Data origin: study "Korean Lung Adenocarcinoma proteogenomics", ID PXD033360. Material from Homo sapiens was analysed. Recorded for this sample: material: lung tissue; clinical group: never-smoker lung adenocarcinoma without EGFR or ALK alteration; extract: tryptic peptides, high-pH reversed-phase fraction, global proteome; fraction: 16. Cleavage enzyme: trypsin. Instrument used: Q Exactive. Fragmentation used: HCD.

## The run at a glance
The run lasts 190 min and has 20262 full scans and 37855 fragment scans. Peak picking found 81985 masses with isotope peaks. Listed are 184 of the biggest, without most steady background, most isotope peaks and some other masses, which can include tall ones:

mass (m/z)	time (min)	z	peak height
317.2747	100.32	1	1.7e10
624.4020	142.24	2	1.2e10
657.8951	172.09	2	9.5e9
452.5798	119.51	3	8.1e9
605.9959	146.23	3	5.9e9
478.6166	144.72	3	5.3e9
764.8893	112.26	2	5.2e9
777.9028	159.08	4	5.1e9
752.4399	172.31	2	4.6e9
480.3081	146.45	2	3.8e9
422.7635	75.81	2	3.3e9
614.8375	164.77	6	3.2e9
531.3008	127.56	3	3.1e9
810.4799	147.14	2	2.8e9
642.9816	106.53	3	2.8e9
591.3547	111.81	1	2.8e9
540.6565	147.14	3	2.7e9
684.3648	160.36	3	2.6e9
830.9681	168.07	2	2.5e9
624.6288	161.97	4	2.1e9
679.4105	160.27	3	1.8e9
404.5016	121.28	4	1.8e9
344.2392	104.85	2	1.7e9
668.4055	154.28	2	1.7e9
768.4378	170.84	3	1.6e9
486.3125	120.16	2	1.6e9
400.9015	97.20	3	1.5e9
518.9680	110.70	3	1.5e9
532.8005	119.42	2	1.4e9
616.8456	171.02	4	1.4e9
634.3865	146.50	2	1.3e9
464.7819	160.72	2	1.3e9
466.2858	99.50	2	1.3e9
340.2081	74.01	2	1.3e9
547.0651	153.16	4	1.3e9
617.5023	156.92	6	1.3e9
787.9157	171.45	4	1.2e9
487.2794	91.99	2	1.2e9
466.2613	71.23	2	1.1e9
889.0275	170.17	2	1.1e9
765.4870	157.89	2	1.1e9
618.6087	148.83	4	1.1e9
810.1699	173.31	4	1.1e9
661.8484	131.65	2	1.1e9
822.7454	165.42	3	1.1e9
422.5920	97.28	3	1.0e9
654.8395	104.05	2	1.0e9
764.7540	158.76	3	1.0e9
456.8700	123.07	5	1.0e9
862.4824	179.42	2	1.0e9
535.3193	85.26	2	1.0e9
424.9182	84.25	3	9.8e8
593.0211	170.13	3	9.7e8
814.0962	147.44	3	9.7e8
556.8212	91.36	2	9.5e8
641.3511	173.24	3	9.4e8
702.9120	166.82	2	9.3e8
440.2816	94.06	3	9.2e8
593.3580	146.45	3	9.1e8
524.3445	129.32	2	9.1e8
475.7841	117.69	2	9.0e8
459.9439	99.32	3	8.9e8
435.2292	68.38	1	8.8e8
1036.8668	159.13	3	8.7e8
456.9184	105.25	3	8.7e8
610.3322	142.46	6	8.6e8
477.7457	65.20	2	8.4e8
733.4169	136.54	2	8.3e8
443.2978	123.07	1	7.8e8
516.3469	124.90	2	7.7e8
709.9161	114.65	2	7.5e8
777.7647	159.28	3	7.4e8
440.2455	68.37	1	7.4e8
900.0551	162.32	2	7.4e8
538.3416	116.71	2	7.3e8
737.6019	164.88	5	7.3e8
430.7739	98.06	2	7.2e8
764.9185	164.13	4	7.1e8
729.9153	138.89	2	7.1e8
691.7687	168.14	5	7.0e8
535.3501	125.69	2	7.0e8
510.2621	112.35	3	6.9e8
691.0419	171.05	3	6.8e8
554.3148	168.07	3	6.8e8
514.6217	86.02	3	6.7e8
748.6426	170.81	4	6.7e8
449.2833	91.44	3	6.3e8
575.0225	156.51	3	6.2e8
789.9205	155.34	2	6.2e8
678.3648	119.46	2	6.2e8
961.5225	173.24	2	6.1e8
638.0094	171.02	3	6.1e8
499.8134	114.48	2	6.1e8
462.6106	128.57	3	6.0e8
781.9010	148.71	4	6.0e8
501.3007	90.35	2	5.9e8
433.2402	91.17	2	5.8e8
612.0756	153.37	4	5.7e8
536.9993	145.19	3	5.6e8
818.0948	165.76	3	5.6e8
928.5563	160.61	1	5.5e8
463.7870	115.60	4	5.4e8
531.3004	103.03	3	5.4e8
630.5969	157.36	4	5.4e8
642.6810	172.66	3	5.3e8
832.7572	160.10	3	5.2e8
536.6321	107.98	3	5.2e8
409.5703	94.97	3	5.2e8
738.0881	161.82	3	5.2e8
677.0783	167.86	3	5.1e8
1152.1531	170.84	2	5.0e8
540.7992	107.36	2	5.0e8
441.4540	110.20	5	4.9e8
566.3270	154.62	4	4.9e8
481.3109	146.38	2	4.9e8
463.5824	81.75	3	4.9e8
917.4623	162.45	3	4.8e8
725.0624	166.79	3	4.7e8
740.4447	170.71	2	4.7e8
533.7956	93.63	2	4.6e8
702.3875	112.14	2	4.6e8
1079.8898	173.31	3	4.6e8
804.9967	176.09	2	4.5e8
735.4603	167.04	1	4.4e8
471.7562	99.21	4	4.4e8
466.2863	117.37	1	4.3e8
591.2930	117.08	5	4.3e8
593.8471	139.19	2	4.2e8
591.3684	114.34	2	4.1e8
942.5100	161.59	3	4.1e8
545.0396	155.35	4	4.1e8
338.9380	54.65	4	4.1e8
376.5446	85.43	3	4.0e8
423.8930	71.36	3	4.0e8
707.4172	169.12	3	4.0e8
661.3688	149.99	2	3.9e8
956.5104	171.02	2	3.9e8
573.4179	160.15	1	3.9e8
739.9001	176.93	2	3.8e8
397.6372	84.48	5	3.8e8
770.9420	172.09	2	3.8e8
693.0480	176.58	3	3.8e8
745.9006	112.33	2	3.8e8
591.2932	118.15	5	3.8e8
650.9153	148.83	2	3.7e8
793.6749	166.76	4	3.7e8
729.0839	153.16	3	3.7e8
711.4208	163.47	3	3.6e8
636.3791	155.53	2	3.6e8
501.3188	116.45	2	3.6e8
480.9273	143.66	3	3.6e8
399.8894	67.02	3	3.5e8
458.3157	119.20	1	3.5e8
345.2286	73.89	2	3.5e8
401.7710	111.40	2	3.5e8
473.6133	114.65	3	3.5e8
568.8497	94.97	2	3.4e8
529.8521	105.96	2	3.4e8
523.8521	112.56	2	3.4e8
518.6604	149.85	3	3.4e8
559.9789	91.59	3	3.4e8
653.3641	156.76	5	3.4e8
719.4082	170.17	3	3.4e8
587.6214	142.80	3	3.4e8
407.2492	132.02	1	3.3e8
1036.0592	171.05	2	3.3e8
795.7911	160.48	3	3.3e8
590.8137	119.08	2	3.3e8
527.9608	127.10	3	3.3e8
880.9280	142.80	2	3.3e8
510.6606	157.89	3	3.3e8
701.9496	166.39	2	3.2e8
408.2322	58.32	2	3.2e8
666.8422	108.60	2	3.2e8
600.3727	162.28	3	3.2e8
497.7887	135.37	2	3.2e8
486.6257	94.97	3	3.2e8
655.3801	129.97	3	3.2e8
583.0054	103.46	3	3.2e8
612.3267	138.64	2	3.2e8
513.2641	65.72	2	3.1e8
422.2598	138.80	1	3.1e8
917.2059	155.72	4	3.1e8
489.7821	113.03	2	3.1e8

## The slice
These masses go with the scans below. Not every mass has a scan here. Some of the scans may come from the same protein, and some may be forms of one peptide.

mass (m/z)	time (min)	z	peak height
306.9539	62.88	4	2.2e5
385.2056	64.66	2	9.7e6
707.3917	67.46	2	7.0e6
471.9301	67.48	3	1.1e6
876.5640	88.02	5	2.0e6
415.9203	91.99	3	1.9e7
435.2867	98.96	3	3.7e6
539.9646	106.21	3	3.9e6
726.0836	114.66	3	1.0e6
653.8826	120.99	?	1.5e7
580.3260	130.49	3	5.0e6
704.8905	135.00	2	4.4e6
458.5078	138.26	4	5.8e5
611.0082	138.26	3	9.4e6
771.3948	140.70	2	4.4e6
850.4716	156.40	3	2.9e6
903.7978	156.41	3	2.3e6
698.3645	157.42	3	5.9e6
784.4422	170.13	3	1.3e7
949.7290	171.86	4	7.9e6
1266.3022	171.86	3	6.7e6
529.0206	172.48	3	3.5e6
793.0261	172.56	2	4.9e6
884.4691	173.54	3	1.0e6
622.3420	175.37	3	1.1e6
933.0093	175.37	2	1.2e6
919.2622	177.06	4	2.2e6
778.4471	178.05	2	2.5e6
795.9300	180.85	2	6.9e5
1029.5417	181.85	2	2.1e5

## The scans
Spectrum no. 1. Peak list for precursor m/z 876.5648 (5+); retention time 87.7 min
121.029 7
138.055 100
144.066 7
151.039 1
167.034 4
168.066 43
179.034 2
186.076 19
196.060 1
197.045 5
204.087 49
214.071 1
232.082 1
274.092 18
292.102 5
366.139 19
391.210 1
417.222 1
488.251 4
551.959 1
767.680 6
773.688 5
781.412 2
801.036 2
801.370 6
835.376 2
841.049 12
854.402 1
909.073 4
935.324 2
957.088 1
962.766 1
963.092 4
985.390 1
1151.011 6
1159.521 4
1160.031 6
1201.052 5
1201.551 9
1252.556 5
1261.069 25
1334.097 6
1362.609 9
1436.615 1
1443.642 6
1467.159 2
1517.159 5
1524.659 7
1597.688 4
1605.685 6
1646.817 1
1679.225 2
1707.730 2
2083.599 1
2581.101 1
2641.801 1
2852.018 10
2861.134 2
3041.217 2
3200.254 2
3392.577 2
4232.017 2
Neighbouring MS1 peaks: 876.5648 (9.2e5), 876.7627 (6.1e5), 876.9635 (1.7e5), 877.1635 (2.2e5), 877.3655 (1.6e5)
Ions assigned: -
Rank 1: no reliable match

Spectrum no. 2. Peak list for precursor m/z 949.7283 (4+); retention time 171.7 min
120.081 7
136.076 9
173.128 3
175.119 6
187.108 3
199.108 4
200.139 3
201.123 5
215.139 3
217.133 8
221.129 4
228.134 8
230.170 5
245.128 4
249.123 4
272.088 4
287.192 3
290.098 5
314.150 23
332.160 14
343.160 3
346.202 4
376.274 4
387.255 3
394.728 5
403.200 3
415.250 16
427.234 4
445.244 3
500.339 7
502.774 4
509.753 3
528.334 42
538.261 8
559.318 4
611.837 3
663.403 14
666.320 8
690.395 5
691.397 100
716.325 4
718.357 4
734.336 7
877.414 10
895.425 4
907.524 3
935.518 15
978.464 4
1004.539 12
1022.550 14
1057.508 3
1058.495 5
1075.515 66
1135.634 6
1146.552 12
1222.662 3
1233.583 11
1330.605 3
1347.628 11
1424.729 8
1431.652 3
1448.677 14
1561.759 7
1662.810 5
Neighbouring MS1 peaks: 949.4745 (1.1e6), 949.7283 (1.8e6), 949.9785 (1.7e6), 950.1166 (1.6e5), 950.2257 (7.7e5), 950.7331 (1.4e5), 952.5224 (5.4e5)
Ions assigned: 175.119 y1+ +R | 666.320 y5+ | 895.425 y7+ +TQ | 287.192 b1+ +[TMT6plex]-G | 415.250 b2+ +Q | 528.334 b3+ +L | 691.397 b4+ +Y | 935.518 b6+ +PF | 1022.550 b7+ +S | 1135.634 b8+ +L | 1222.662 b9+ +S | 1424.729 b11+ +SD | 877.414 y7-H2O+ | 978.464 y8-CH4SO+ | 1075.515 y9-CH4SO+ | 1146.552 y10-CH4SO+ | 1233.583 y11-CH4SO+ | 1347.628 y12-CH4SO+ | 1448.677 y13-CH4SO+ | 1561.759 y14-CH4SO+ | 1662.810 y15-CH4SO+ | 1004.539 b7-H2O+ | 387.255 a2+ | 500.339 a3+ | 663.403 a4+ | 907.524 a6+ | 173.128 internal-SL-CO | 200.139 internal-VQ-CO | 201.123 internal-SL | 215.139 internal-TL | 217.133 internal-PF-CO | 221.129 internal-TF-CO | 228.134 internal-VQ | 245.128 internal-PF | 249.123 internal-TF | 272.088 internal-SSD-H2O | 290.098 internal-SSD | 314.150 internal-PFS-H2O | 332.160 internal-PFS | 343.160 internal-DVQ | 445.244 internal-PFSL | 120.081 Imm-F | 136.076 Imm-Y | 230.170 tag ion
Rank 1: [TMT6plex]-GQLYPFSLSSDVQVATFTLTNSAPM[Oxidation]TQSFQER
Confidence: good
Protein: Endonuclease domain-containing 1 protein (ENDOD1, O94919)

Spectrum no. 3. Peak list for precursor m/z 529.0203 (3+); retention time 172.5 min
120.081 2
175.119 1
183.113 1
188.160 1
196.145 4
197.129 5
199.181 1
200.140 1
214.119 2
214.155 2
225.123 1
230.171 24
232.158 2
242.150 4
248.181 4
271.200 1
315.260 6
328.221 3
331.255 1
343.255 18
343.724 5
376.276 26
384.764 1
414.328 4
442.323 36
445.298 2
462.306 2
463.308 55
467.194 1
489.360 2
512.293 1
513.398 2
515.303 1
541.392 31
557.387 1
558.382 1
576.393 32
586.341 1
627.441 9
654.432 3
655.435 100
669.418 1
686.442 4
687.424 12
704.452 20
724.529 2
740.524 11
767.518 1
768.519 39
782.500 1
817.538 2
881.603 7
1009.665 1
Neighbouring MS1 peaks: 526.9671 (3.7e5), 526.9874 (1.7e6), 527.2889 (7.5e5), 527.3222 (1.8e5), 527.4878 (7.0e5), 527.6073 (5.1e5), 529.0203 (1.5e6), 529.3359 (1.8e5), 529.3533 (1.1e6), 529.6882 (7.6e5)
Ions assigned: 376.276 y1+ +K[TMT6plex] | 463.308 y2+ +S | 232.158 y2++ | 576.393 y3+ +L | 704.452 y4+ +Q | 817.538 y5+ +L | 343.255 b1+ +[TMT6plex]-L | 442.323 b2+ +V | 541.392 b3+ +V | 655.435 b4+ +N | 768.519 b5+ +L | 881.603 b6+ +L | 1009.665 b7+ +Q | 445.298 y2-H2O+ | 558.382 y3-H2O+ | 686.442 y4-H2O+ | 687.424 y4-NH3+ | 343.724 y4-H2O++ | 315.260 a1+ | 414.328 a2+ | 513.398 a3+ | 627.441 a4+ | 740.524 a5+ | 214.119 internal-VN | 214.155 internal-LQ-CO | 242.150 internal-LQ | 230.171 tag ion
Rank 1: [TMT6plex]-LVVNLLQLSK[TMT6plex]
Confidence: firm
Protein: Serine-protein kinase ATM (ATM, Q13315)

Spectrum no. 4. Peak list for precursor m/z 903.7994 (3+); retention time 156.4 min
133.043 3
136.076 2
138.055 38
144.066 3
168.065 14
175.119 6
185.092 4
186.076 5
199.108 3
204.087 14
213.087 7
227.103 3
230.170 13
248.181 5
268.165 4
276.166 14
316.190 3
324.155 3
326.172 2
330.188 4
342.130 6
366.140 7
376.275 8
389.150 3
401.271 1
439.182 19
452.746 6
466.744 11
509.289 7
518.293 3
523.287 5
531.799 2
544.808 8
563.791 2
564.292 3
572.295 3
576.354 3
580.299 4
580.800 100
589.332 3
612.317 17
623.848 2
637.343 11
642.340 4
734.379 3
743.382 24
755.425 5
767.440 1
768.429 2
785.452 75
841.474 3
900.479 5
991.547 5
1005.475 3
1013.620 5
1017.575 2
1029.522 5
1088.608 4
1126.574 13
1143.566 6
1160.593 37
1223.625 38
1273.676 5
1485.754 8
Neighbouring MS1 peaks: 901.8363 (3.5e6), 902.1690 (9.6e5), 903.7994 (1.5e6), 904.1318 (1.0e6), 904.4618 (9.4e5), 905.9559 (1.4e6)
Ions assigned: 175.119 y1+ +R | 276.166 y2+ +T | 518.293 y4+ +LE | 589.332 y5+ +A | 785.452 y7+ +PV | 900.479 y8+ +D | 1029.522 y9+ +E | 1126.574 y10+ +P | 563.791 y10++ | 1223.625 y11+ +P | 612.317 y11++ | 330.188 b4++ | 466.744 b6++ +LC[Carbamidomethyl] | 523.287 b7++ +L | 1160.593 b8+ +D | 580.800 b8++ | 1273.676 b9+ +L | 637.343 b9++ | 1485.754 b11+ +PD | 743.382 b11++ | 767.440 y7-H2O+ | 768.429 y7-NH3+ | 642.340 b4-NH3+ | 755.425 b5-NH3+ | 1143.566 b8-NH3+ | 734.379 b11-H2O++ | 185.092 internal-PD-CO | 199.108 internal-PE-CO | 213.087 internal-PD | 227.103 internal-PE | 268.165 internal-PVA | 324.155 internal-PPE | 326.172 internal-DLP | 342.130 internal-PED | 389.150 internal-C[Carbamidomethyl]LD | 439.182 internal-DPPE | 133.043 Imm-C(cam) | 230.170 tag ion | 564.292 y10++ isotope
Rank 1: [TMT6plex]-GRSELC[Carbamidomethyl]LDLPDPPEDPVALETR picked at isotope +1
Confidence: firm
Protein: KN motif and ankyrin repeat domain-containing protein 2 (KANK2, Q63ZY3)

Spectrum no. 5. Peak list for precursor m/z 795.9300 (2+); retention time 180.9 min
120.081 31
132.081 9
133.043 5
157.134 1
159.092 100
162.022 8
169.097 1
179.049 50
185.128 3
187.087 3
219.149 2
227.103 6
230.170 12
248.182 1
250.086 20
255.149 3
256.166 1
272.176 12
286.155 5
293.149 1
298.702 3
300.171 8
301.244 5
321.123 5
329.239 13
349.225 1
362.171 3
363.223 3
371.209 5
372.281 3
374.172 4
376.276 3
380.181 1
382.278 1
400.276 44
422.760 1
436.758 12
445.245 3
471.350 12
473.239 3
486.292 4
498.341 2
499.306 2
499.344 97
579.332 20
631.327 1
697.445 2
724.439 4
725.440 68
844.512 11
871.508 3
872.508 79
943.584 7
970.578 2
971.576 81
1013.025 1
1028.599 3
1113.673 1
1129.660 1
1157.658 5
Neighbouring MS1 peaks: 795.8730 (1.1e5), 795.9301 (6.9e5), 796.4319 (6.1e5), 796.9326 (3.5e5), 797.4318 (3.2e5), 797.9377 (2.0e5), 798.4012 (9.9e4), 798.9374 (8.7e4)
Ions assigned: 179.049 y1+ +C[Carbamidomethyl] | 250.086 y2+ +A | 321.123 y3+ +A | 329.239 b1+ +[TMT6plex]-V | 400.276 b2+ +A | 499.344 b3+ +V | 725.440 b5+ +PE | 872.508 b6+ +F | 971.576 b7+ +V | 1157.658 b8+ +W | 301.244 a1+ | 372.281 a2+ | 471.350 a3+ | 697.445 a5+ | 844.512 a6+ | 943.584 a7+ | 1129.660 a8+ | 157.134 internal-LA-CO | 185.128 internal-LA | 227.103 internal-PE | 256.166 internal-LAA | 272.176 internal-WL-CO | 286.155 internal-VW | 300.171 internal-WL | 371.209 internal-WLA | 374.172 internal-PEF | 473.239 internal-VPEF | 120.081 Imm-F | 133.043 Imm-C(cam) | 159.092 Imm-W | 230.170 tag ion
Rank 1: [TMT6plex]-VAVPEFVWLAAC[Carbamidomethyl]
Confidence: firm
Protein: Endonuclease domain-containing 1 protein (ENDOD1, O94919)

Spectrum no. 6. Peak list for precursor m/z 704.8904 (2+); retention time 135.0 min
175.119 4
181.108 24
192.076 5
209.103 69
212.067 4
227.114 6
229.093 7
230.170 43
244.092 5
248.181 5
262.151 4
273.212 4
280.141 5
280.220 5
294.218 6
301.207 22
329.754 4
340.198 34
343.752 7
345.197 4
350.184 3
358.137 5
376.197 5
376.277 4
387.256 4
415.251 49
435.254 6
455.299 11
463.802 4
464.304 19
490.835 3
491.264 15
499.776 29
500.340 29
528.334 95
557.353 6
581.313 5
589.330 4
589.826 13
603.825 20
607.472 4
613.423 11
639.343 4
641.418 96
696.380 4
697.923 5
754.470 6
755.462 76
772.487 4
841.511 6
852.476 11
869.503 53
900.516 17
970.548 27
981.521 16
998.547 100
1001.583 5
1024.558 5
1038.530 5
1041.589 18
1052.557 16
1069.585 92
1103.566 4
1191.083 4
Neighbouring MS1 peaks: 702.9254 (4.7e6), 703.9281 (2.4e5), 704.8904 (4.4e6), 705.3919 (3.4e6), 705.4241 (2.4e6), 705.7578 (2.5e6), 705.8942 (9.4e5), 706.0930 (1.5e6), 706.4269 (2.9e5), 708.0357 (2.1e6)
Ions assigned: 340.198 y3+ +HAI | 301.207 b1+ +[TMT6plex]-A | 415.251 b2+ +N | 528.334 b3+ +L | 641.418 b4+ +L | 755.462 b5+ +N | 869.503 b6+ +N | 998.547 b7+ +E | 1069.585 b8+ +A | 603.825 b9++ +H | 639.343 b10++ +A | 852.476 b6-NH3+ | 981.521 b7-NH3+ | 1052.557 b8-NH3+ | 273.212 a1+ | 387.256 a2+ | 500.340 a3+ | 613.423 a4+ | 841.511 a6+ | 970.548 a7+ | 1041.589 a8+ | 696.380 precursor-NH3++ | 181.108 internal-AH-CO | 209.103 internal-AH | 229.093 internal-NN | 244.092 internal-NE | 280.141 internal-AHA | 358.137 internal-NNE | 230.170 tag ion
Rank 1: [TMT6plex]-ANLLNNEAHAI
Confidence: firm
Protein: ATP-dependent DNA helicase Q1 (RECQL, P46063)

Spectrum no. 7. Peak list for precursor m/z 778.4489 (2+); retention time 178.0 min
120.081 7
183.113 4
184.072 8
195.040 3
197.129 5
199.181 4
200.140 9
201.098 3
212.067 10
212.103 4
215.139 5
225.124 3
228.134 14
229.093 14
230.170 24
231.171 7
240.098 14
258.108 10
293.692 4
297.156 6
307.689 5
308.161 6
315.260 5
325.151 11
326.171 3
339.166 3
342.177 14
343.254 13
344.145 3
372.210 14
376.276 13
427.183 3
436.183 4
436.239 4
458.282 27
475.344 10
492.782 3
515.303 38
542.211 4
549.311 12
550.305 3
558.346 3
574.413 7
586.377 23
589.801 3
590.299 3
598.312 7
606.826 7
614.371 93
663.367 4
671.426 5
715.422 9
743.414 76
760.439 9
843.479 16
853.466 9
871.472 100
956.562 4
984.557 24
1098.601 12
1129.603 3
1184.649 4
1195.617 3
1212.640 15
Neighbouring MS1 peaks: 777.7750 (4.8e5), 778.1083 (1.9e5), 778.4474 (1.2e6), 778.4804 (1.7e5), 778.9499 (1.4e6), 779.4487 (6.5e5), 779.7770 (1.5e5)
Ions assigned: 231.171 y2+ +LV | 343.254 b1+ +[TMT6plex]-I | 458.282 b2+ +D | 515.303 b3+ +G | 614.371 b4+ +V | 743.414 b5+ +E | 871.472 b6+ +Q | 984.557 b7+ +L | 1098.601 b8+ +N | 1212.640 b9+ +N | 853.466 b6-H2O+ | 1195.617 b9-NH3+ | 315.260 a1+ | 586.377 a4+ | 715.422 a5+ | 843.479 a6+ | 956.562 a7+ | 1184.649 a9+ | 200.140 internal-LN-CO | 201.098 internal-NN-CO | 228.134 internal-LN | 229.093 internal-NN | 240.098 internal-EQ-H2O | 258.108 internal-EQ | 342.177 internal-LNN | 230.170 tag ion
Rank 1: [TMT6plex]-IDGVEQLNNILV
Confidence: firm
Protein: Vesicle-fusing ATPase (NSF, P46459)

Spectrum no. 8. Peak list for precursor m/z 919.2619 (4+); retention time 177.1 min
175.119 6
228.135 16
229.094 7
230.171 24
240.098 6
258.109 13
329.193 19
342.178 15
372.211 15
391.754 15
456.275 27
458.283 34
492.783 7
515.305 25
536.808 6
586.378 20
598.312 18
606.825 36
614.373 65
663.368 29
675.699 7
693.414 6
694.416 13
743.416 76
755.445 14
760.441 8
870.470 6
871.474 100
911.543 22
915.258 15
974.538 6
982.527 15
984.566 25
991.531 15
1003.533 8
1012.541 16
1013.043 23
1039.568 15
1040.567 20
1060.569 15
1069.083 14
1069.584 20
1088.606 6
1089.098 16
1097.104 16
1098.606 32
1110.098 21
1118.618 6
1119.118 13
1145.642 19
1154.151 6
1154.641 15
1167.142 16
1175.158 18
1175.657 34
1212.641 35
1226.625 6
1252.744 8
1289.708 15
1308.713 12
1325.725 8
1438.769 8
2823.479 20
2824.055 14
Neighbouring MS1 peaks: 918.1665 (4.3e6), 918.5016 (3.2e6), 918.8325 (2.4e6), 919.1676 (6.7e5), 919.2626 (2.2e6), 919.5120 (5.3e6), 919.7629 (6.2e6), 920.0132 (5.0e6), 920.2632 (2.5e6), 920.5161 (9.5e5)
Relative to scan 7, the neutral mass is about 2118.14 Da heavier. Recurring here: scan 7's b2+, b3+, b4+, b5+, b6+, b7+, b8+ and b9+.
Ions assigned: 175.119 y1+ +R | 329.193 y3+ +PG | 391.754 y7++ | 911.543 y8+ +E | 456.275 y8++ | 1252.744 y11+ +LID | 1012.541 y18++ | 1069.083 y19++ +I | 1118.618 y20++ +V | 1175.158 y21++ +L | 458.283 b2+ +[TMT6plex]-ID | 515.305 b3+ +G | 614.373 b4+ +V | 743.416 b5+ +E | 871.474 b6+ +Q | 984.566 b7+ +L | 1098.606 b8+ +N | 1212.641 b9+ +N | 1325.725 b10+ +I | 1154.151 b19++ | 1003.533 y18-H2O++ | 1060.569 y19-NH3++ | 1110.098 y20-NH3++ | 1308.713 b10-NH3+ | 1097.104 b18-NH3++ | 586.378 a4+ | 228.135 internal-LN | 229.094 internal-NN | 240.098 internal-EQ-H2O | 258.109 internal-EQ | 342.178 internal-LNN | 230.171 tag ion | 1013.043 y18++ isotope | 1069.584 y19++ isotope | 1119.118 y20++ isotope | 1175.657 y21++ isotope
Rank 1: [TMT6plex]-IDGVEQLNNILVIGMTNRPDLIDEALLRPGR
Confidence: firm
Protein: Vesicle-fusing ATPase (NSF, P46459)

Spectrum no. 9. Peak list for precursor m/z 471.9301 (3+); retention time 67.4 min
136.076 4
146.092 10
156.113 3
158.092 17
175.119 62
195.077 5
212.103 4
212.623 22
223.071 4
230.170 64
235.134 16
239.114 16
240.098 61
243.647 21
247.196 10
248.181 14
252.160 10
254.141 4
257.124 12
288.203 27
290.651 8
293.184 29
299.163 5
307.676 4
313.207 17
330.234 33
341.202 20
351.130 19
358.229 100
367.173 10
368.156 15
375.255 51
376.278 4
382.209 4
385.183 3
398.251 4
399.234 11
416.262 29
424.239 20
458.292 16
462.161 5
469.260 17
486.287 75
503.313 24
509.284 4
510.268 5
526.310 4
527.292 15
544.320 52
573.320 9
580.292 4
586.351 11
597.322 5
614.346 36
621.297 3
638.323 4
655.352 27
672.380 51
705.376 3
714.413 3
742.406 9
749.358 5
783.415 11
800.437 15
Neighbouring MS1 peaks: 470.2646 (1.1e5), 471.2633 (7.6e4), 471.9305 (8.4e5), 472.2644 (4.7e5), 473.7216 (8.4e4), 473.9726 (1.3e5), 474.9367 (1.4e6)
Ions assigned: 175.119 y1+ +R | 288.203 y2+ +L | 416.262 y3+ +Q | 544.320 y4+ +Q | 672.380 y5+ +Q | 800.437 y6+ +Q | 358.229 b1+ +[TMT6plex]-Q | 486.287 b2+ +Q | 614.346 b3+ +Q | 742.406 b4+ +Q | 158.092 y1-NH3+ | 398.251 y3-H2O+ | 399.234 y3-NH3+ | 526.310 y4-H2O+ | 527.292 y4-NH3+ | 655.352 y5-NH3+ | 783.415 y6-NH3+ | 469.260 b2-NH3+ | 597.322 b3-NH3+ | 330.234 a1+ | 458.292 a2+ | 586.351 a3+ | 714.413 a4+ | 257.124 internal-QQ | 385.183 internal-QQQ | 230.170 tag ion
Rank 1: [TMT6plex]-QQQQQQQLR
Confidence: firm
Protein: Mitochondrial import inner membrane translocase subunit Tim10 B (TIMM10B, Q9Y5J6) (or a close relative)

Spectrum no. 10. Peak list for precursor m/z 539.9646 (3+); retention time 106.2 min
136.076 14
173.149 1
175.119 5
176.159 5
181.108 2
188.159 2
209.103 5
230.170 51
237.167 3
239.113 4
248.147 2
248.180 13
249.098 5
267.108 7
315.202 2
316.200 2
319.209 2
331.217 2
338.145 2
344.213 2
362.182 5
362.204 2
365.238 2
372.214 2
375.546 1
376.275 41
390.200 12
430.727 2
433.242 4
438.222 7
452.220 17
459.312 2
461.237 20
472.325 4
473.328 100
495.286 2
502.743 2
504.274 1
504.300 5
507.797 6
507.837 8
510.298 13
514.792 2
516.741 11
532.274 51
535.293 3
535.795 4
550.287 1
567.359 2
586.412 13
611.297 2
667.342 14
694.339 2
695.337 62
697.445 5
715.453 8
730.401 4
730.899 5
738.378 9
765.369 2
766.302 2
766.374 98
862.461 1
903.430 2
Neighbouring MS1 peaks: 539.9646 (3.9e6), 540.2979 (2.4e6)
Ions assigned: 376.275 y1+ +K[TMT6plex] | 473.328 y2+ +P | 237.167 y2++ | 586.412 y3+ +L | 715.453 y4+ +E | 390.200 b1+ +[TMT6plex]-C[Carbamidomethyl] | 461.237 b2+ +A | 532.274 b3+ +A | 695.337 b4+ +Y | 766.374 b5+ +A | 903.430 b6+ +H | 452.220 b6++ | 516.741 b7++ +E | 697.445 y4-H2O+ | 535.293 y7-NH3++ | 362.204 a1+ | 433.242 a2+ | 504.274 a3+ | 667.342 a4+ | 738.378 a5+ | 181.108 internal-AH-CO | 209.103 internal-AH | 239.113 internal-HE-CO | 249.098 internal-HE-H2O | 267.108 internal-HE | 338.145 internal-AHE | 136.076 Imm-Y | 230.170 tag ion
Rank 1: [TMT6plex]-C[Carbamidomethyl]AAYAHELPK[TMT6plex]
Confidence: firm
Protein: Large ribosomal subunit protein uL18 (RPL5, P46777)

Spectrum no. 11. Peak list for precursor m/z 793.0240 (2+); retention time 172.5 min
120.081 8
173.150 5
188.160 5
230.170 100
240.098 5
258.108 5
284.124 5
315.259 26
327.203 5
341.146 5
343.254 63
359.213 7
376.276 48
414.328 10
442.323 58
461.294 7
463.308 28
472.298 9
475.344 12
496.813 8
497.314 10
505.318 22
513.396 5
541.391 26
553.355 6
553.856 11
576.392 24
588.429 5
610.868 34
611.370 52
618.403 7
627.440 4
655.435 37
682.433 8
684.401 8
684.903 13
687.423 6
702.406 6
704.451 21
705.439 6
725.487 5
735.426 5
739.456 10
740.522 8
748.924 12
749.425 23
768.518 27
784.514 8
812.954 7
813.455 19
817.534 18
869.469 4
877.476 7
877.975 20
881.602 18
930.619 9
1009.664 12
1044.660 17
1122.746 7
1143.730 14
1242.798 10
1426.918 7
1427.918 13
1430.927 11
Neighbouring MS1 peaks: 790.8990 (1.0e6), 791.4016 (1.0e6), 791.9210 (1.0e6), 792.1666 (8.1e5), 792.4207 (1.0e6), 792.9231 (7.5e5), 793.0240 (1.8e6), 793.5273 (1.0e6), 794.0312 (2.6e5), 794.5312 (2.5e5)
Same neutral mass as scan 3, in a different charge state and at about the same time. The peaks in common include that scan's b5+, b6+, b7+, y1+, y2+, y3+, y4+ and y5+.
Ions assigned: 376.276 y1+ +K[TMT6plex] | 463.308 y2+ +S | 576.392 y3+ +L | 704.451 y4+ +Q | 817.534 y5+ +L | 930.619 y6+ +L | 1044.660 y7+ +N | 1143.730 y8+ +V | 1242.798 y9+ +V | 343.254 b1+ +[TMT6plex]-L | 442.323 b2+ +V | 541.391 b3+ +V | 655.435 b4+ +N | 768.518 b5+ +L | 881.602 b6+ +L | 1009.664 b7+ +Q | 1122.746 b8+ +L | 687.423 y4-NH3+ | 315.259 a1+ | 414.328 a2+ | 513.396 a3+ | 627.440 a4+ | 740.522 a5+ | 784.514 precursor-NH3++ | 327.203 internal-VNL | 230.170 tag ion
Rank 1: [TMT6plex]-LVVNLLQLSK[TMT6plex]
Confidence: firm
Protein: Serine-protein kinase ATM (ATM, Q13315)

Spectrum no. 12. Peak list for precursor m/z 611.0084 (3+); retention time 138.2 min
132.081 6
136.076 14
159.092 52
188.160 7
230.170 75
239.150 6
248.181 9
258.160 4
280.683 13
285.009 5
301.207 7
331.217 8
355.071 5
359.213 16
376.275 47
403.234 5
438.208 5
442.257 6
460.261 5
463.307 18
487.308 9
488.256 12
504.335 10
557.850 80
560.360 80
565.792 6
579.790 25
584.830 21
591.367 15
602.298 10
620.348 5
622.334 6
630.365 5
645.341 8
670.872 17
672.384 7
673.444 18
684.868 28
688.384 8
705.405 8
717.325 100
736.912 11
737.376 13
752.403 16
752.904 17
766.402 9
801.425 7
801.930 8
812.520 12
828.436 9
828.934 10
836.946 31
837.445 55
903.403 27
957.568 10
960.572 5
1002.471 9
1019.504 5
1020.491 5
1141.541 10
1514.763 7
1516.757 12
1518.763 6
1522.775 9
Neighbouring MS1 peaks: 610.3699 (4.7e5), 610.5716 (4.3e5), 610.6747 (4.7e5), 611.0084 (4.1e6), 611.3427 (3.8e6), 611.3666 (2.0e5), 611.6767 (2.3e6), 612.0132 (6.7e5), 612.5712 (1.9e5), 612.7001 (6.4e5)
Ions assigned: 376.275 y1+ +K[TMT6plex] | 463.307 y2+ +S | 560.360 y3+ +P | 280.683 y3++ | 673.444 y4+ +L | 557.850 y7++ +WVR | 672.384 y9++ +ND | 736.912 y10++ +E | 359.213 b1+ +[TMT6plex]-E | 488.256 b2+ +E | 602.298 b3+ +N | 717.325 b4+ +D | 903.403 b5+ +W | 1002.471 b6+ +V | 579.790 b7++ +R | 812.520 y5-NH3+ | 1141.541 b7-NH3+ | 331.217 a1+ | 460.261 a2+ | 442.257 internal-WVR | 159.092 Imm-W | 230.170 tag ion
Rank 1: [TMT6plex]-EENDWVRLPSK[TMT6plex]
Confidence: firm
Protein: Protein canopy homolog 3 (CNPY3, Q9BT09)

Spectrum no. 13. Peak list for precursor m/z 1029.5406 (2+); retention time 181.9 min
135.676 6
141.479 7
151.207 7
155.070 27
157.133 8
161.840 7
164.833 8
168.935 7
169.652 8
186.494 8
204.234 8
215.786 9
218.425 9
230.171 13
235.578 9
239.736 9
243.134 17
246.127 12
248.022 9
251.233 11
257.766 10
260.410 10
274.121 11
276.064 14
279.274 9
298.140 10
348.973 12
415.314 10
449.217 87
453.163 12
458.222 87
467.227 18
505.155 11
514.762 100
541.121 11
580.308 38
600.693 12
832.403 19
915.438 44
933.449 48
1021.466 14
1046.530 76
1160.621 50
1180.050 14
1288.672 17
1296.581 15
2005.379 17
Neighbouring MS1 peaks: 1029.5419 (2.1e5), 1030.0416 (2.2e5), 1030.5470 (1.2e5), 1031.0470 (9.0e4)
Ions assigned: -
Rank 1: no confident match

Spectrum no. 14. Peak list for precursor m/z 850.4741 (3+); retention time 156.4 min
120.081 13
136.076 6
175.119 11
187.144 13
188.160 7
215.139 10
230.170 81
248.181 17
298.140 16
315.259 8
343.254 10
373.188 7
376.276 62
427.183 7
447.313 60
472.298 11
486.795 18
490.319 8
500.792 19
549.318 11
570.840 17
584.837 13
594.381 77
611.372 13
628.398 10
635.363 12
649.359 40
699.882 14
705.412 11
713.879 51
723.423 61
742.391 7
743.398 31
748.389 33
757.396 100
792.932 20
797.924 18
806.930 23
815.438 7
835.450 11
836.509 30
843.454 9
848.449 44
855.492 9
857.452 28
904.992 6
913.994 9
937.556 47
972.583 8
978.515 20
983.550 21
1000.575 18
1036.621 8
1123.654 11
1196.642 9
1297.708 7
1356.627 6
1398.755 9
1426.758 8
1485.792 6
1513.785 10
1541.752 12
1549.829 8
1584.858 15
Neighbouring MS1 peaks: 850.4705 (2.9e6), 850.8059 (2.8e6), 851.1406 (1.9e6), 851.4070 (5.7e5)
Ions assigned: 376.276 y1+ +K[TMT6plex] | 447.313 y2+ +A | 594.381 y3+ +F | 723.423 y4+ +E | 836.509 y5+ +L | 937.556 y6+ +T | 1036.621 y7+ +V | 1123.654 y8+ +S | 1549.829 y12+ | 343.254 b1+ +[TMT6plex]-L | 472.298 b2+ +E | 628.398 b3+ +R | 1000.575 b6+ +PFQ | 500.792 b6++ | 549.318 b7++ +P | 584.837 b8++ +A | 1297.708 b9+ +E | 649.359 b9++ | 1426.758 b10+ +E | 713.879 b10++ | 1513.785 b11+ +S | 757.396 b11++ | 806.930 b12++ +V | 857.452 b13++ +T | 913.994 b14++ +L | 978.515 b15++ +E | 705.412 y4-H2O+ | 611.372 b3-NH3+ | 855.492 b5-NH3+ | 983.550 b6-NH3+ | 748.389 b11-H2O++ | 797.924 b12-H2O++ | 848.449 b13-H2O++ | 904.992 b14-H2O++ | 315.259 a1+ | 972.583 a6+ | 1398.755 a10+ | 1485.792 a11+ | 187.144 internal-TL-CO | 215.139 internal-TL | 298.140 internal-PAE | 373.188 internal-PFQ | 427.183 internal-PAEE | 120.081 Imm-F | 230.170 tag ion
Rank 1: [TMT6plex]-LERPFQPAEESVTLEFAK[TMT6plex]
Confidence: firm
Protein: RAB6-interacting golgin (GORAB, Q5T7V8)

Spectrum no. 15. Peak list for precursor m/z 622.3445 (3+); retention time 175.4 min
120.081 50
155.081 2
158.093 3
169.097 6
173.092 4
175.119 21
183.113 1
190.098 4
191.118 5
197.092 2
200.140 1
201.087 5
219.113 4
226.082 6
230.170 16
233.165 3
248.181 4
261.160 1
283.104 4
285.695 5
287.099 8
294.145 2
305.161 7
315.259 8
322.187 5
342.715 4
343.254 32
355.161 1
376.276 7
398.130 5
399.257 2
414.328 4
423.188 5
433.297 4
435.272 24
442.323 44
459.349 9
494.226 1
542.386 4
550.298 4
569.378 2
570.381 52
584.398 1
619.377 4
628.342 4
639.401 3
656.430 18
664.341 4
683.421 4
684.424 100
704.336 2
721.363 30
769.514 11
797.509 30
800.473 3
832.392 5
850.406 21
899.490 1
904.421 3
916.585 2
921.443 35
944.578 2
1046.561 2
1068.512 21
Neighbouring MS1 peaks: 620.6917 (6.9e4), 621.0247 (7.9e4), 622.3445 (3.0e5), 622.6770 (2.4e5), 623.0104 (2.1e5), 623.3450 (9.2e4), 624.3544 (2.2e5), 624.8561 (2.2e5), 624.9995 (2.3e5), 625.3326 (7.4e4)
Ions assigned: 175.119 y1+ +R | 322.187 y2+ +F | 435.272 y3+ +L | 550.298 y4+ +D | 664.341 y5+ +N | 721.363 y6+ +G | 850.406 y7+ +E | 921.443 y8+ +A | 1068.512 y9+ +F | 343.254 b1+ +[TMT6plex]-L | 442.323 b2+ +V | 570.381 b3+ +Q | 684.424 b4+ +N | 797.509 b5+ +L | 944.578 b6+ +F | 158.093 y1-NH3+ | 305.161 y2-NH3+ | 704.336 y6-NH3+ | 832.392 y7-H2O+ | 904.421 y8-NH3+ | 315.259 a1+ | 414.328 a2+ | 542.386 a3+ | 656.430 a4+ | 769.514 a5+ | 916.585 a6+ | 173.092 internal-AE-CO | 191.118 internal-FA-CO | 201.087 internal-AE | 219.113 internal-FA | 233.165 internal-LF-CO | 261.160 internal-LF | 287.099 internal-GND | 120.081 Imm-F | 230.170 tag ion
Rank 1: [TMT6plex]-LVQNLFAEGNDLFR
Confidence: firm
Protein: Zinc finger CCCH domain-containing protein 7B (ZC3H7B, Q9UGR2)

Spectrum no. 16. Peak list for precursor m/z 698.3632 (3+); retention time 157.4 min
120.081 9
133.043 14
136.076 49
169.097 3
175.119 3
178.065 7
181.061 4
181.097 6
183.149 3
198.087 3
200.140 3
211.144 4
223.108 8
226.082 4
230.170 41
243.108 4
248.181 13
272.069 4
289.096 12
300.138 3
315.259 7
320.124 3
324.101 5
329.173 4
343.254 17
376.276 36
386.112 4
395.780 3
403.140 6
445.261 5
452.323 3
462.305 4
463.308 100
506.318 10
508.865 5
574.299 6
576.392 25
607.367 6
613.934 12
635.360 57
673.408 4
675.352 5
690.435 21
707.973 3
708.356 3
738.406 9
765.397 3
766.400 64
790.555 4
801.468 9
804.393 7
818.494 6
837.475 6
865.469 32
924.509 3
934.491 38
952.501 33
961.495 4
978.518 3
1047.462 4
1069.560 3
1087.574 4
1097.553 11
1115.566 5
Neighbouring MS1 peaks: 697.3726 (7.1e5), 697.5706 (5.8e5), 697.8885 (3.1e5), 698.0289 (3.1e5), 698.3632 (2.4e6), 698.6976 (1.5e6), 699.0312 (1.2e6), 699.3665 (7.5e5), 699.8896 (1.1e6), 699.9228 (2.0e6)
Ions assigned: 376.276 y1+ +K[TMT6plex] | 463.308 y2+ +S | 576.392 y3+ +I | 690.435 y4+ +N | 818.494 y5+ +Q | 978.518 y6+ +C[Carbamidomethyl] | 343.254 b1+ +[TMT6plex]-L | 506.318 b2+ +Y | 635.360 b3+ +E | 766.400 b4+ +M | 865.469 b5+ +V | 952.501 b6+ +S | 1115.566 b7+ +Y | 673.408 y4-NH3+ | 801.468 y5-NH3+ | 961.495 y6-NH3+ | 934.491 b6-H2O+ | 1097.553 b7-H2O+ | 315.259 a1+ | 607.367 a3+ | 738.406 a4+ | 837.475 a5+ | 924.509 a6+ | 1087.574 a7+ | 243.108 internal-QN | 289.096 internal-C[Carbamidomethyl]Q | 324.101 internal-YC[Carbamidomethyl] | 403.140 internal-C[Carbamidomethyl]QN | 133.043 Imm-C(cam) | 136.076 Imm-Y | 230.170 tag ion
Rank 1: [TMT6plex]-LYEMVSYC[Carbamidomethyl]QNISK[TMT6plex]
Confidence: firm
Protein: ATP-dependent DNA helicase Q1 (RECQL, P46063)

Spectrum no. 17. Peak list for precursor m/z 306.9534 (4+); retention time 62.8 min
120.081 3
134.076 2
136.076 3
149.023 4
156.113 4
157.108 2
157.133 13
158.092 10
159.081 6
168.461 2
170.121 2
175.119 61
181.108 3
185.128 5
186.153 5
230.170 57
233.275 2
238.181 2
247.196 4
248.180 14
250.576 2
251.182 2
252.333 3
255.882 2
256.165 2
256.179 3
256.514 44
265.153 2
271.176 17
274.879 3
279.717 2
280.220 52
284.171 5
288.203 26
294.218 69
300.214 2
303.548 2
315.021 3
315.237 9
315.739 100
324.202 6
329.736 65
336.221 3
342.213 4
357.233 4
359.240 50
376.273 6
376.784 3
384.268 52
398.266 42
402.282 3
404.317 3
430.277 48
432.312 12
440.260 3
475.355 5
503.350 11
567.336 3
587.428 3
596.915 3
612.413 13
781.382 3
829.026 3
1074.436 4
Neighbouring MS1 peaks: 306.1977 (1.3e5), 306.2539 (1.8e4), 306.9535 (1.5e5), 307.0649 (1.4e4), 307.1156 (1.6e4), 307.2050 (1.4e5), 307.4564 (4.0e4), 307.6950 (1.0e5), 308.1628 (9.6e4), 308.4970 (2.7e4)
Ions assigned: 175.119 y1+ +R | 288.203 y2+ +I | 359.240 y3+ +A | 430.277 y4+ +A | 567.336 y5+ +H | 284.171 y5++ | 587.428 b1+ +[TMT6plex]-K[TMT6plex] | 294.218 b1++ | 329.736 b2++ +A | 398.266 b3++ +H | 157.108 y1-H2O+ | 158.092 y1-NH3+ | 271.176 y2-NH3+ | 342.213 y3-NH3+ | 157.133 internal-AI-CO | 185.128 internal-AI | 256.165 internal-AAI | 230.170 tag ion
Rank 1: [TMT6plex]-K[TMT6plex]AHAAIR
Confidence: firm
Protein: Large ribosomal subunit protein uL18 (RPL5, P46777)

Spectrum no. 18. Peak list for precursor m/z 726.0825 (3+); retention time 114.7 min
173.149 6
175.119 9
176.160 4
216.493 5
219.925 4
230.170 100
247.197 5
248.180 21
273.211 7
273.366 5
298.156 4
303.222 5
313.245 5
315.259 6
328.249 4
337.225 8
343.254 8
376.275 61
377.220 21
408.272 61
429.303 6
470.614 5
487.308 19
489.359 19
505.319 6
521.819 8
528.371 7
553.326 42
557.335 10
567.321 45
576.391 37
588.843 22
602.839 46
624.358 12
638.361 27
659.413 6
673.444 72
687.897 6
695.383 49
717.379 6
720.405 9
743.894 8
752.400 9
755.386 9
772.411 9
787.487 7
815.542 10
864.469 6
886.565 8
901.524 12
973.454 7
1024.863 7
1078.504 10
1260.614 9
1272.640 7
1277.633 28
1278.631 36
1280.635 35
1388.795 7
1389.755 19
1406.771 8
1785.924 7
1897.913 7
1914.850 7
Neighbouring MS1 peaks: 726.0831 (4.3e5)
Ions assigned: 376.275 y1+ +K[TMT6plex] | 489.359 y2+ +L | 576.391 y3+ +S | 673.444 y4+ +P | 337.225 y4++ | 787.487 y5+ +N | 901.524 y6+ +N | 815.542 b3+ +[TMT6plex]-K[TMT6plex]LD | 408.272 b3++ | 487.308 b5++ +AS | 567.321 b6++ +C[Carbamidomethyl] | 602.839 b7++ +A | 638.361 b8++ +A | 1389.755 b9+ +N | 695.383 b9++ | 752.400 b10++ +N | 743.894 b10-NH3++ | 720.405 precursor-NH3+++ | 230.170 tag ion
Rank 1: [TMT6plex]-K[TMT6plex]LDASC[Carbamidomethyl]AANNPSLK[TMT6plex]
Confidence: firm
Protein: Serine-protein kinase ATM (ATM, Q13315)

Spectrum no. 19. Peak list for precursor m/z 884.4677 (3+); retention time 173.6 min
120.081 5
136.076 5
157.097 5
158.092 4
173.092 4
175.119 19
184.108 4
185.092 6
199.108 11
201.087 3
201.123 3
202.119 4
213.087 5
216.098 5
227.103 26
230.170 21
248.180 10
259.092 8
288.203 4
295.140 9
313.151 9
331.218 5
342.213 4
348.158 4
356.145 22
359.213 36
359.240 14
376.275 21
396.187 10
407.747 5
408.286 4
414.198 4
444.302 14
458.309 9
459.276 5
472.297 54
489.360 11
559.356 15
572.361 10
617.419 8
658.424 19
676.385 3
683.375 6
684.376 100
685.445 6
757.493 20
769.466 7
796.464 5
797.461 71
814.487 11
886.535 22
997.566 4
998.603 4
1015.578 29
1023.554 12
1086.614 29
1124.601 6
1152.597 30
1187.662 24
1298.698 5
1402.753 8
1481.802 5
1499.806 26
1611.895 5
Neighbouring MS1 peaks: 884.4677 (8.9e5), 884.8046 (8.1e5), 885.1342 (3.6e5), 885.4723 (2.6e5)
Ions assigned: 175.119 y1+ +R | 288.203 y2+ +L | 359.240 y3+ +A | 458.309 y4+ +V | 559.356 y5+ +T | 658.424 y6+ +V | 757.493 y7+ +V | 886.535 y8+ +E | 1015.578 y9+ +E | 1086.614 y10+ +A | 1187.662 y11+ +T | 1402.753 y13+ +SQ | 1499.806 y14+ +P | 359.213 b1+ +[TMT6plex]-E | 472.297 b2+ +I | 684.376 b4+ +PD | 797.461 b5+ +L | 1023.554 b7+ +PE | 1152.597 b8+ +E | 158.092 y1-NH3+ | 342.213 y3-NH3+ | 997.566 y9-H2O+ | 1298.698 y12-NH3+ | 1481.802 y14-H2O+ | 331.218 a1+ | 444.302 a2+ | 769.466 a5+ | 1124.601 a8+ | 157.097 internal-PS-CO | 173.092 internal-TA | 185.092 internal-PS | 199.108 internal-PE-CO | 201.087 internal-AE | 201.123 internal-VT | 213.087 internal-PD | 216.098 internal-SQ | 227.103 internal-PE | 259.092 internal-EE | 295.140 internal-PSQ-H2O | 313.151 internal-PSQ | 356.145 internal-PEE | 414.198 internal-PSQT | 230.170 tag ion
Rank 1: [TMT6plex]-EIPDLPEEPSQTAEEVVTVALR
Confidence: firm
Protein: UBX domain-containing protein 8 (UBXN8, O00124)

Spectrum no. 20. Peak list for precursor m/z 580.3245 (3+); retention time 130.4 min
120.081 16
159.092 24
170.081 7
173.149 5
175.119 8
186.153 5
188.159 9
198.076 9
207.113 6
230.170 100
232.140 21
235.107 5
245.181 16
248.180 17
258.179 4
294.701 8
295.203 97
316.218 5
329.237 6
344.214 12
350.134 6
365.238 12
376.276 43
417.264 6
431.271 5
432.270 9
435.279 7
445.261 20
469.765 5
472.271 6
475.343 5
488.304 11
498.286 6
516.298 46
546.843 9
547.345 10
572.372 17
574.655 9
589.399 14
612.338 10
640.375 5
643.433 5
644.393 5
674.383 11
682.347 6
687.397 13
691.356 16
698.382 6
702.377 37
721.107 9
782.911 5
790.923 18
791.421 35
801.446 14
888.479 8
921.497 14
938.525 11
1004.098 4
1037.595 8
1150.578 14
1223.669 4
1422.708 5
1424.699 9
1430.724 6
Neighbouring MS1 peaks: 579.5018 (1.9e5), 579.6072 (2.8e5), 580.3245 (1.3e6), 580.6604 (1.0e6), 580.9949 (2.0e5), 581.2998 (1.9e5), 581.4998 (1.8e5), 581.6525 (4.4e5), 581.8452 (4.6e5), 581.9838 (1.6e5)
Ions assigned: 376.276 y1+ +K[TMT6plex] | 589.399 y3+ +GR | 295.203 y3++ | 938.525 y6+ +SFD | 469.765 y6++ | 1037.595 y7+ +V | 1223.669 y8+ +W | 612.338 y8++ | 698.382 y10++ +TA | 344.214 b1+ +[TMT6plex]-N | 445.261 b2+ +T | 516.298 b3+ +A | 702.377 b4+ +W | 801.446 b5+ +V | 888.479 b6+ +S | 1150.578 b8+ +FD | 682.347 b10++ +GR | 258.179 y2-NH3++ | 572.372 y3-NH3+ | 687.397 y4-NH3+ | 921.497 y6-NH3+ | 498.286 b3-H2O+ | 316.218 a1+ | 417.264 a2+ | 488.304 a3+ | 674.383 a4+ | 574.655 precursor-NH3+++ | 207.113 internal-SF-CO | 235.107 internal-SF | 350.134 internal-SFD | 120.081 Imm-F | 159.092 Imm-W | 230.170 tag ion
Rank 1: [TMT6plex]-NTAWVSFDGRK[TMT6plex]
Confidence: firm
Protein: NAD kinase (NADK, O95544)

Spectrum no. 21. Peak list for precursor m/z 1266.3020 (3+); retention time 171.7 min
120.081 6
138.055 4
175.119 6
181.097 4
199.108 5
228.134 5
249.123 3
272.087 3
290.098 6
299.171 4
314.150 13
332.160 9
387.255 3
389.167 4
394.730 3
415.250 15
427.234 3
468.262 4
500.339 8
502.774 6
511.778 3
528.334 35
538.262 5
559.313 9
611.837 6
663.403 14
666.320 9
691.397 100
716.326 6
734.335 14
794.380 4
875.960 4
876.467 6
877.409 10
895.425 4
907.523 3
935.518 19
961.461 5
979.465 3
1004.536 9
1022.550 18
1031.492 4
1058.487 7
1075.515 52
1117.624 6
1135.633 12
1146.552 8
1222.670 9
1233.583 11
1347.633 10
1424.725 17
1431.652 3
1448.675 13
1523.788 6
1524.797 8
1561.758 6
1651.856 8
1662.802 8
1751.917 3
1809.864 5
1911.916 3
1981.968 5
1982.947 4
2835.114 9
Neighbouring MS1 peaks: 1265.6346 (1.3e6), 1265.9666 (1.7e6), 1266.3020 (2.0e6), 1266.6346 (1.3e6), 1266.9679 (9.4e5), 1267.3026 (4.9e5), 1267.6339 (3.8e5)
Ions assigned: 175.119 y1+ +R | 666.320 y5+ | 794.380 y6+ +Q | 895.425 y7+ +T | 415.250 b2+ +[TMT6plex]-GQ | 528.334 b3+ +L | 691.397 b4+ +Y | 935.518 b6+ +PF | 1022.550 b7+ +S | 1135.633 b8+ +L | 1222.670 b9+ +S | 1424.725 b11+ +SD | 1523.788 b12+ +V | 1651.856 b13+ +Q | 877.409 y7-H2O+ | 1075.515 y9-CH4SO+ | 1146.552 y10-CH4SO+ | 1233.583 y11-CH4SO+ | 1347.633 y12-CH4SO+ | 1448.675 y13-CH4SO+ | 1561.758 y14-CH4SO+ | 1662.802 y15-CH4SO+ | 1809.864 y16-CH4SO+ | 1981.968 y18-CH4SO+ | 1004.536 b7-H2O+ | 1117.624 b8-H2O+ | 387.255 a2+ | 500.339 a3+ | 663.403 a4+ | 907.523 a6+ | 228.134 internal-VQ | 249.123 internal-TF | 272.087 internal-SSD-H2O | 290.098 internal-SSD | 299.171 internal-QVA | 314.150 internal-PFS-H2O | 332.160 internal-PFS | 389.167 internal-SSDV | 120.081 Imm-F | 1524.797 b12+ isotope
Rank 1: [TMT6plex]-GQLYPFSLSSDVQVATFTLTNSAPM[Oxidation]TQSFQER picked at isotope +1
Confidence: fair
Runners-up: [TMT6plex]-GQLYPFSLSSDVQVATFTLTNSAP[Oxidation]MTQSFQER picked at isotope +1 - speculative
Too few site-determining ions to place the modification firmly.
Protein: Endonuclease domain-containing 1 protein (ENDOD1, O94919)

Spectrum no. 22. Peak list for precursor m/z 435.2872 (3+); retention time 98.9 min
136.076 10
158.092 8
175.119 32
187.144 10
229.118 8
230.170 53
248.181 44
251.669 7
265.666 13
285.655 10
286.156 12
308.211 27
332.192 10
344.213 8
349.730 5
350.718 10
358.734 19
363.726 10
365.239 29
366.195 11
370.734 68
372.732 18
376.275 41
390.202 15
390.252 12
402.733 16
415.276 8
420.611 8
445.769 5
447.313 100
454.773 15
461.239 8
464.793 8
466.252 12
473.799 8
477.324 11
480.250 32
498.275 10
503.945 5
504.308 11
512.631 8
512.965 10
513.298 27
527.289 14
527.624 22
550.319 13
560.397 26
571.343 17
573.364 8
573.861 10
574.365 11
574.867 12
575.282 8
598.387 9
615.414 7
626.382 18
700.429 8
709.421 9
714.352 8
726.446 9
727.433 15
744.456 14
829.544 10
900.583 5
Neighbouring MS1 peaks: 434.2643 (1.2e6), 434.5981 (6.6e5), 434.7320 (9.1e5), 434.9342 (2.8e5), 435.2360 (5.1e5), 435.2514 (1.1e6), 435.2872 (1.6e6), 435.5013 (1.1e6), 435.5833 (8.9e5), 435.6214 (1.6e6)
Ions assigned: 376.275 y1+ +K[TMT6plex] | 447.313 y2+ +A | 560.397 y3+ +I | 265.666 b3++ +[TMT6plex]-RGS | 744.456 b5+ +LT | 372.732 b5++ | 464.793 b7++ +IA | 513.298 b3-NH3+ | 626.382 b4-NH3+ | 726.446 b5-H2O+ | 727.433 b5-NH3+ | 363.726 b5-H2O++ | 230.170 tag ion
Rank 1: [TMT6plex]-RGSLTIAK[TMT6plex]
Confidence: firm
Protein: Zinc finger CCCH domain-containing protein 7B (ZC3H7B, Q9UGR2)

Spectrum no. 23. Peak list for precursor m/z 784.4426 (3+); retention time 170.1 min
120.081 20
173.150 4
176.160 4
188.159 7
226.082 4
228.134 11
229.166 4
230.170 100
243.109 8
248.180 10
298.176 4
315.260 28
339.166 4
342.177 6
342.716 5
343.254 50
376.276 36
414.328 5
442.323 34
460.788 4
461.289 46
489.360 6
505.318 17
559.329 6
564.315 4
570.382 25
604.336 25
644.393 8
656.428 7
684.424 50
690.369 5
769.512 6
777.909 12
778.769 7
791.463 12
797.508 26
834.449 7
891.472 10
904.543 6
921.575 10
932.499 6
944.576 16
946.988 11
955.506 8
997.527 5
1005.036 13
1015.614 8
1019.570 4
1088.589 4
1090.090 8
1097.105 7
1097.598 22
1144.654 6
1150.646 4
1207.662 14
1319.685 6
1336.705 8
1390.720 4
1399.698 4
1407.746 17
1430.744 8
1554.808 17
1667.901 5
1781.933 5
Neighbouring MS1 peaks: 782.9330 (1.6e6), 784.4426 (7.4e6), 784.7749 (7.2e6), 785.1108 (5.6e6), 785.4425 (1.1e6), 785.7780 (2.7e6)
Against scan 15, this peptide measures about 486.29 Da heavier. Recurring here: scan 15's b1+, b2+, b3+, b4+, b5+ and b6+. Moved by the same mass: that scan's y3+ to 921.575 (y5+ here), y5+ to 1150.646 (y7+ here), y6+ to 1207.662 (y8+ here), y7+ to 1336.705 (y9+ here), y8+ to 1407.746 (y10+ here).
Ions assigned: 376.276 y1+ +K[TMT6plex] | 505.318 y2+ +E | 921.575 y5+ +LFR | 461.289 y5++ | 1150.646 y7+ +ND | 1207.662 y8+ +G | 604.336 y8++ | 1336.705 y9+ +E | 1407.746 y10+ +A | 1554.808 y11+ +F | 777.909 y11++ | 1667.901 y12+ +L | 834.449 y12++ | 1781.933 y13+ +N | 891.472 y13++ | 955.506 y14++ +Q | 1005.036 y15++ +V | 343.254 b1+ +[TMT6plex]-L | 442.323 b2+ +V | 570.382 b3+ +Q | 684.424 b4+ +N | 797.508 b5+ +L | 944.576 b6+ +F | 1015.614 b7+ +A | 1144.654 b8+ +E | 1430.744 b11+ +GND | 644.393 y3-NH3+ | 791.463 y4-NH3+ | 904.543 y5-NH3+ | 1019.570 y6-NH3+ | 1319.685 y9-NH3+ | 1390.720 y10-NH3+ | 946.988 y14-NH3++ | 315.260 a1+ | 414.328 a2+ | 656.428 a4+ | 769.512 a5+ | 778.769 precursor-NH3+++ | 228.134 internal-VQ | 243.109 internal-QN | 342.177 internal-VQN | 120.081 Imm-F | 230.170 tag ion
Rank 1: [TMT6plex]-LVQNLFAEGNDLFREK[TMT6plex]
Confidence: firm
Protein: Zinc finger CCCH domain-containing protein 7B (ZC3H7B, Q9UGR2)

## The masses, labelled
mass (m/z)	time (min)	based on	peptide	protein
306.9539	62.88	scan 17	[TMT6plex]-K[TMT6plex]AHAAIR	RPL5
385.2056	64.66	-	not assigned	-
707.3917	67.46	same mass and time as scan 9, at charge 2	[TMT6plex]-QQQQQQQLR	TIMM10B (or a close relative)
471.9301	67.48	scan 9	[TMT6plex]-QQQQQQQLR	TIMM10B (or a close relative)
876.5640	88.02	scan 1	not assigned	-
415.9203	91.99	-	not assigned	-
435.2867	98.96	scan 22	[TMT6plex]-RGSLTIAK[TMT6plex]	ZC3H7B
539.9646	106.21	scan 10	[TMT6plex]-C[Carbamidomethyl]AAYAHELPK[TMT6plex]	RPL5
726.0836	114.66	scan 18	[TMT6plex]-K[TMT6plex]LDASC[Carbamidomethyl]AANNPSLK[TMT6plex]	ATM
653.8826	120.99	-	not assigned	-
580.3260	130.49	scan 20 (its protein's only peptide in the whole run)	[TMT6plex]-NTAWVSFDGRK[TMT6plex]	NADK (rests on one peptide)
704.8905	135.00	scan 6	[TMT6plex]-ANLLNNEAHAI	RECQL
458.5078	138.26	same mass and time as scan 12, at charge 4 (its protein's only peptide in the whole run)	[TMT6plex]-EENDWVRLPSK[TMT6plex]	CNPY3 (rests on one peptide)
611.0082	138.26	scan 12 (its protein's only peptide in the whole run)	[TMT6plex]-EENDWVRLPSK[TMT6plex]	CNPY3 (rests on one peptide)
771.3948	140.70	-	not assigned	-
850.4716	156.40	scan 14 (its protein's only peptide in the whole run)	[TMT6plex]-LERPFQPAEESVTLEFAK[TMT6plex]	GORAB (rests on one peptide)
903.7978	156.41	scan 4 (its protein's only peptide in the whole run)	[TMT6plex]-GRSELC[Carbamidomethyl]LDLPDPPEDPVALETR picked at isotope +1	KANK2 (rests on one peptide)
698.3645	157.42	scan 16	[TMT6plex]-LYEMVSYC[Carbamidomethyl]QNISK[TMT6plex]	RECQL
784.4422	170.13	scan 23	[TMT6plex]-LVQNLFAEGNDLFREK[TMT6plex]	ZC3H7B
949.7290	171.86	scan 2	[TMT6plex]-GQLYPFSLSSDVQVATFTLTNSAPM[Oxidation]TQSFQER	ENDOD1
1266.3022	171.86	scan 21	[TMT6plex]-GQLYPFSLSSDVQVATFTLTNSAPM[Oxidation]TQSFQER picked at isotope +1 (site uncertain)	ENDOD1
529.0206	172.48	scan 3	[TMT6plex]-LVVNLLQLSK[TMT6plex]	ATM
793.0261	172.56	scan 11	[TMT6plex]-LVVNLLQLSK[TMT6plex]	ATM
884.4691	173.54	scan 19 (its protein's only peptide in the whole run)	[TMT6plex]-EIPDLPEEPSQTAEEVVTVALR	UBXN8 (rests on one peptide)
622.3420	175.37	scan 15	[TMT6plex]-LVQNLFAEGNDLFR	ZC3H7B
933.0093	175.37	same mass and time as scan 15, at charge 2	[TMT6plex]-LVQNLFAEGNDLFR	ZC3H7B
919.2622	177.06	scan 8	[TMT6plex]-IDGVEQLNNILVIGMTNRPDLIDEALLRPGR	NSF
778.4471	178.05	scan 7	[TMT6plex]-IDGVEQLNNILV	NSF
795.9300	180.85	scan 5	[TMT6plex]-VAVPEFVWLAAC[Carbamidomethyl]	ENDOD1
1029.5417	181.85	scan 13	not assigned	-

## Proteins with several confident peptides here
- Scans 2, 5 and 21: 2 peptides of Endonuclease domain-containing 1 protein (ENDOD1, O94919). These scans cover residues 142-173 and 213-224 of its 500 residues.
- Scans 3, 11 and 18: 2 peptides of Serine-protein kinase ATM (ATM, Q13315). These scans cover residues 1647-1656 and 2318-2331 of its 3056 residues.
- Scans 6 and 16: 2 peptides of ATP-dependent DNA helicase Q1 (RECQL, P46063). These scans cover residues 440-452 and 576-586 of its 649 residues.
- Scans 7 and 8: 2 peptides of Vesicle-fusing ATPase (NSF, P46459). These scans cover residues 358-388 of its 744 residues.
- Scans 10 and 17: 2 peptides of Large ribosomal subunit protein uL18 (RPL5, P46777). These scans cover residues 76-85 and 242-248 of its 297 residues.
- Scans 15, 22 and 23: 3 peptides of Zinc finger CCCH domain-containing protein 7B (ZC3H7B, Q9UGR2). These scans cover residues 35-50 and 534-541 of its 977 residues.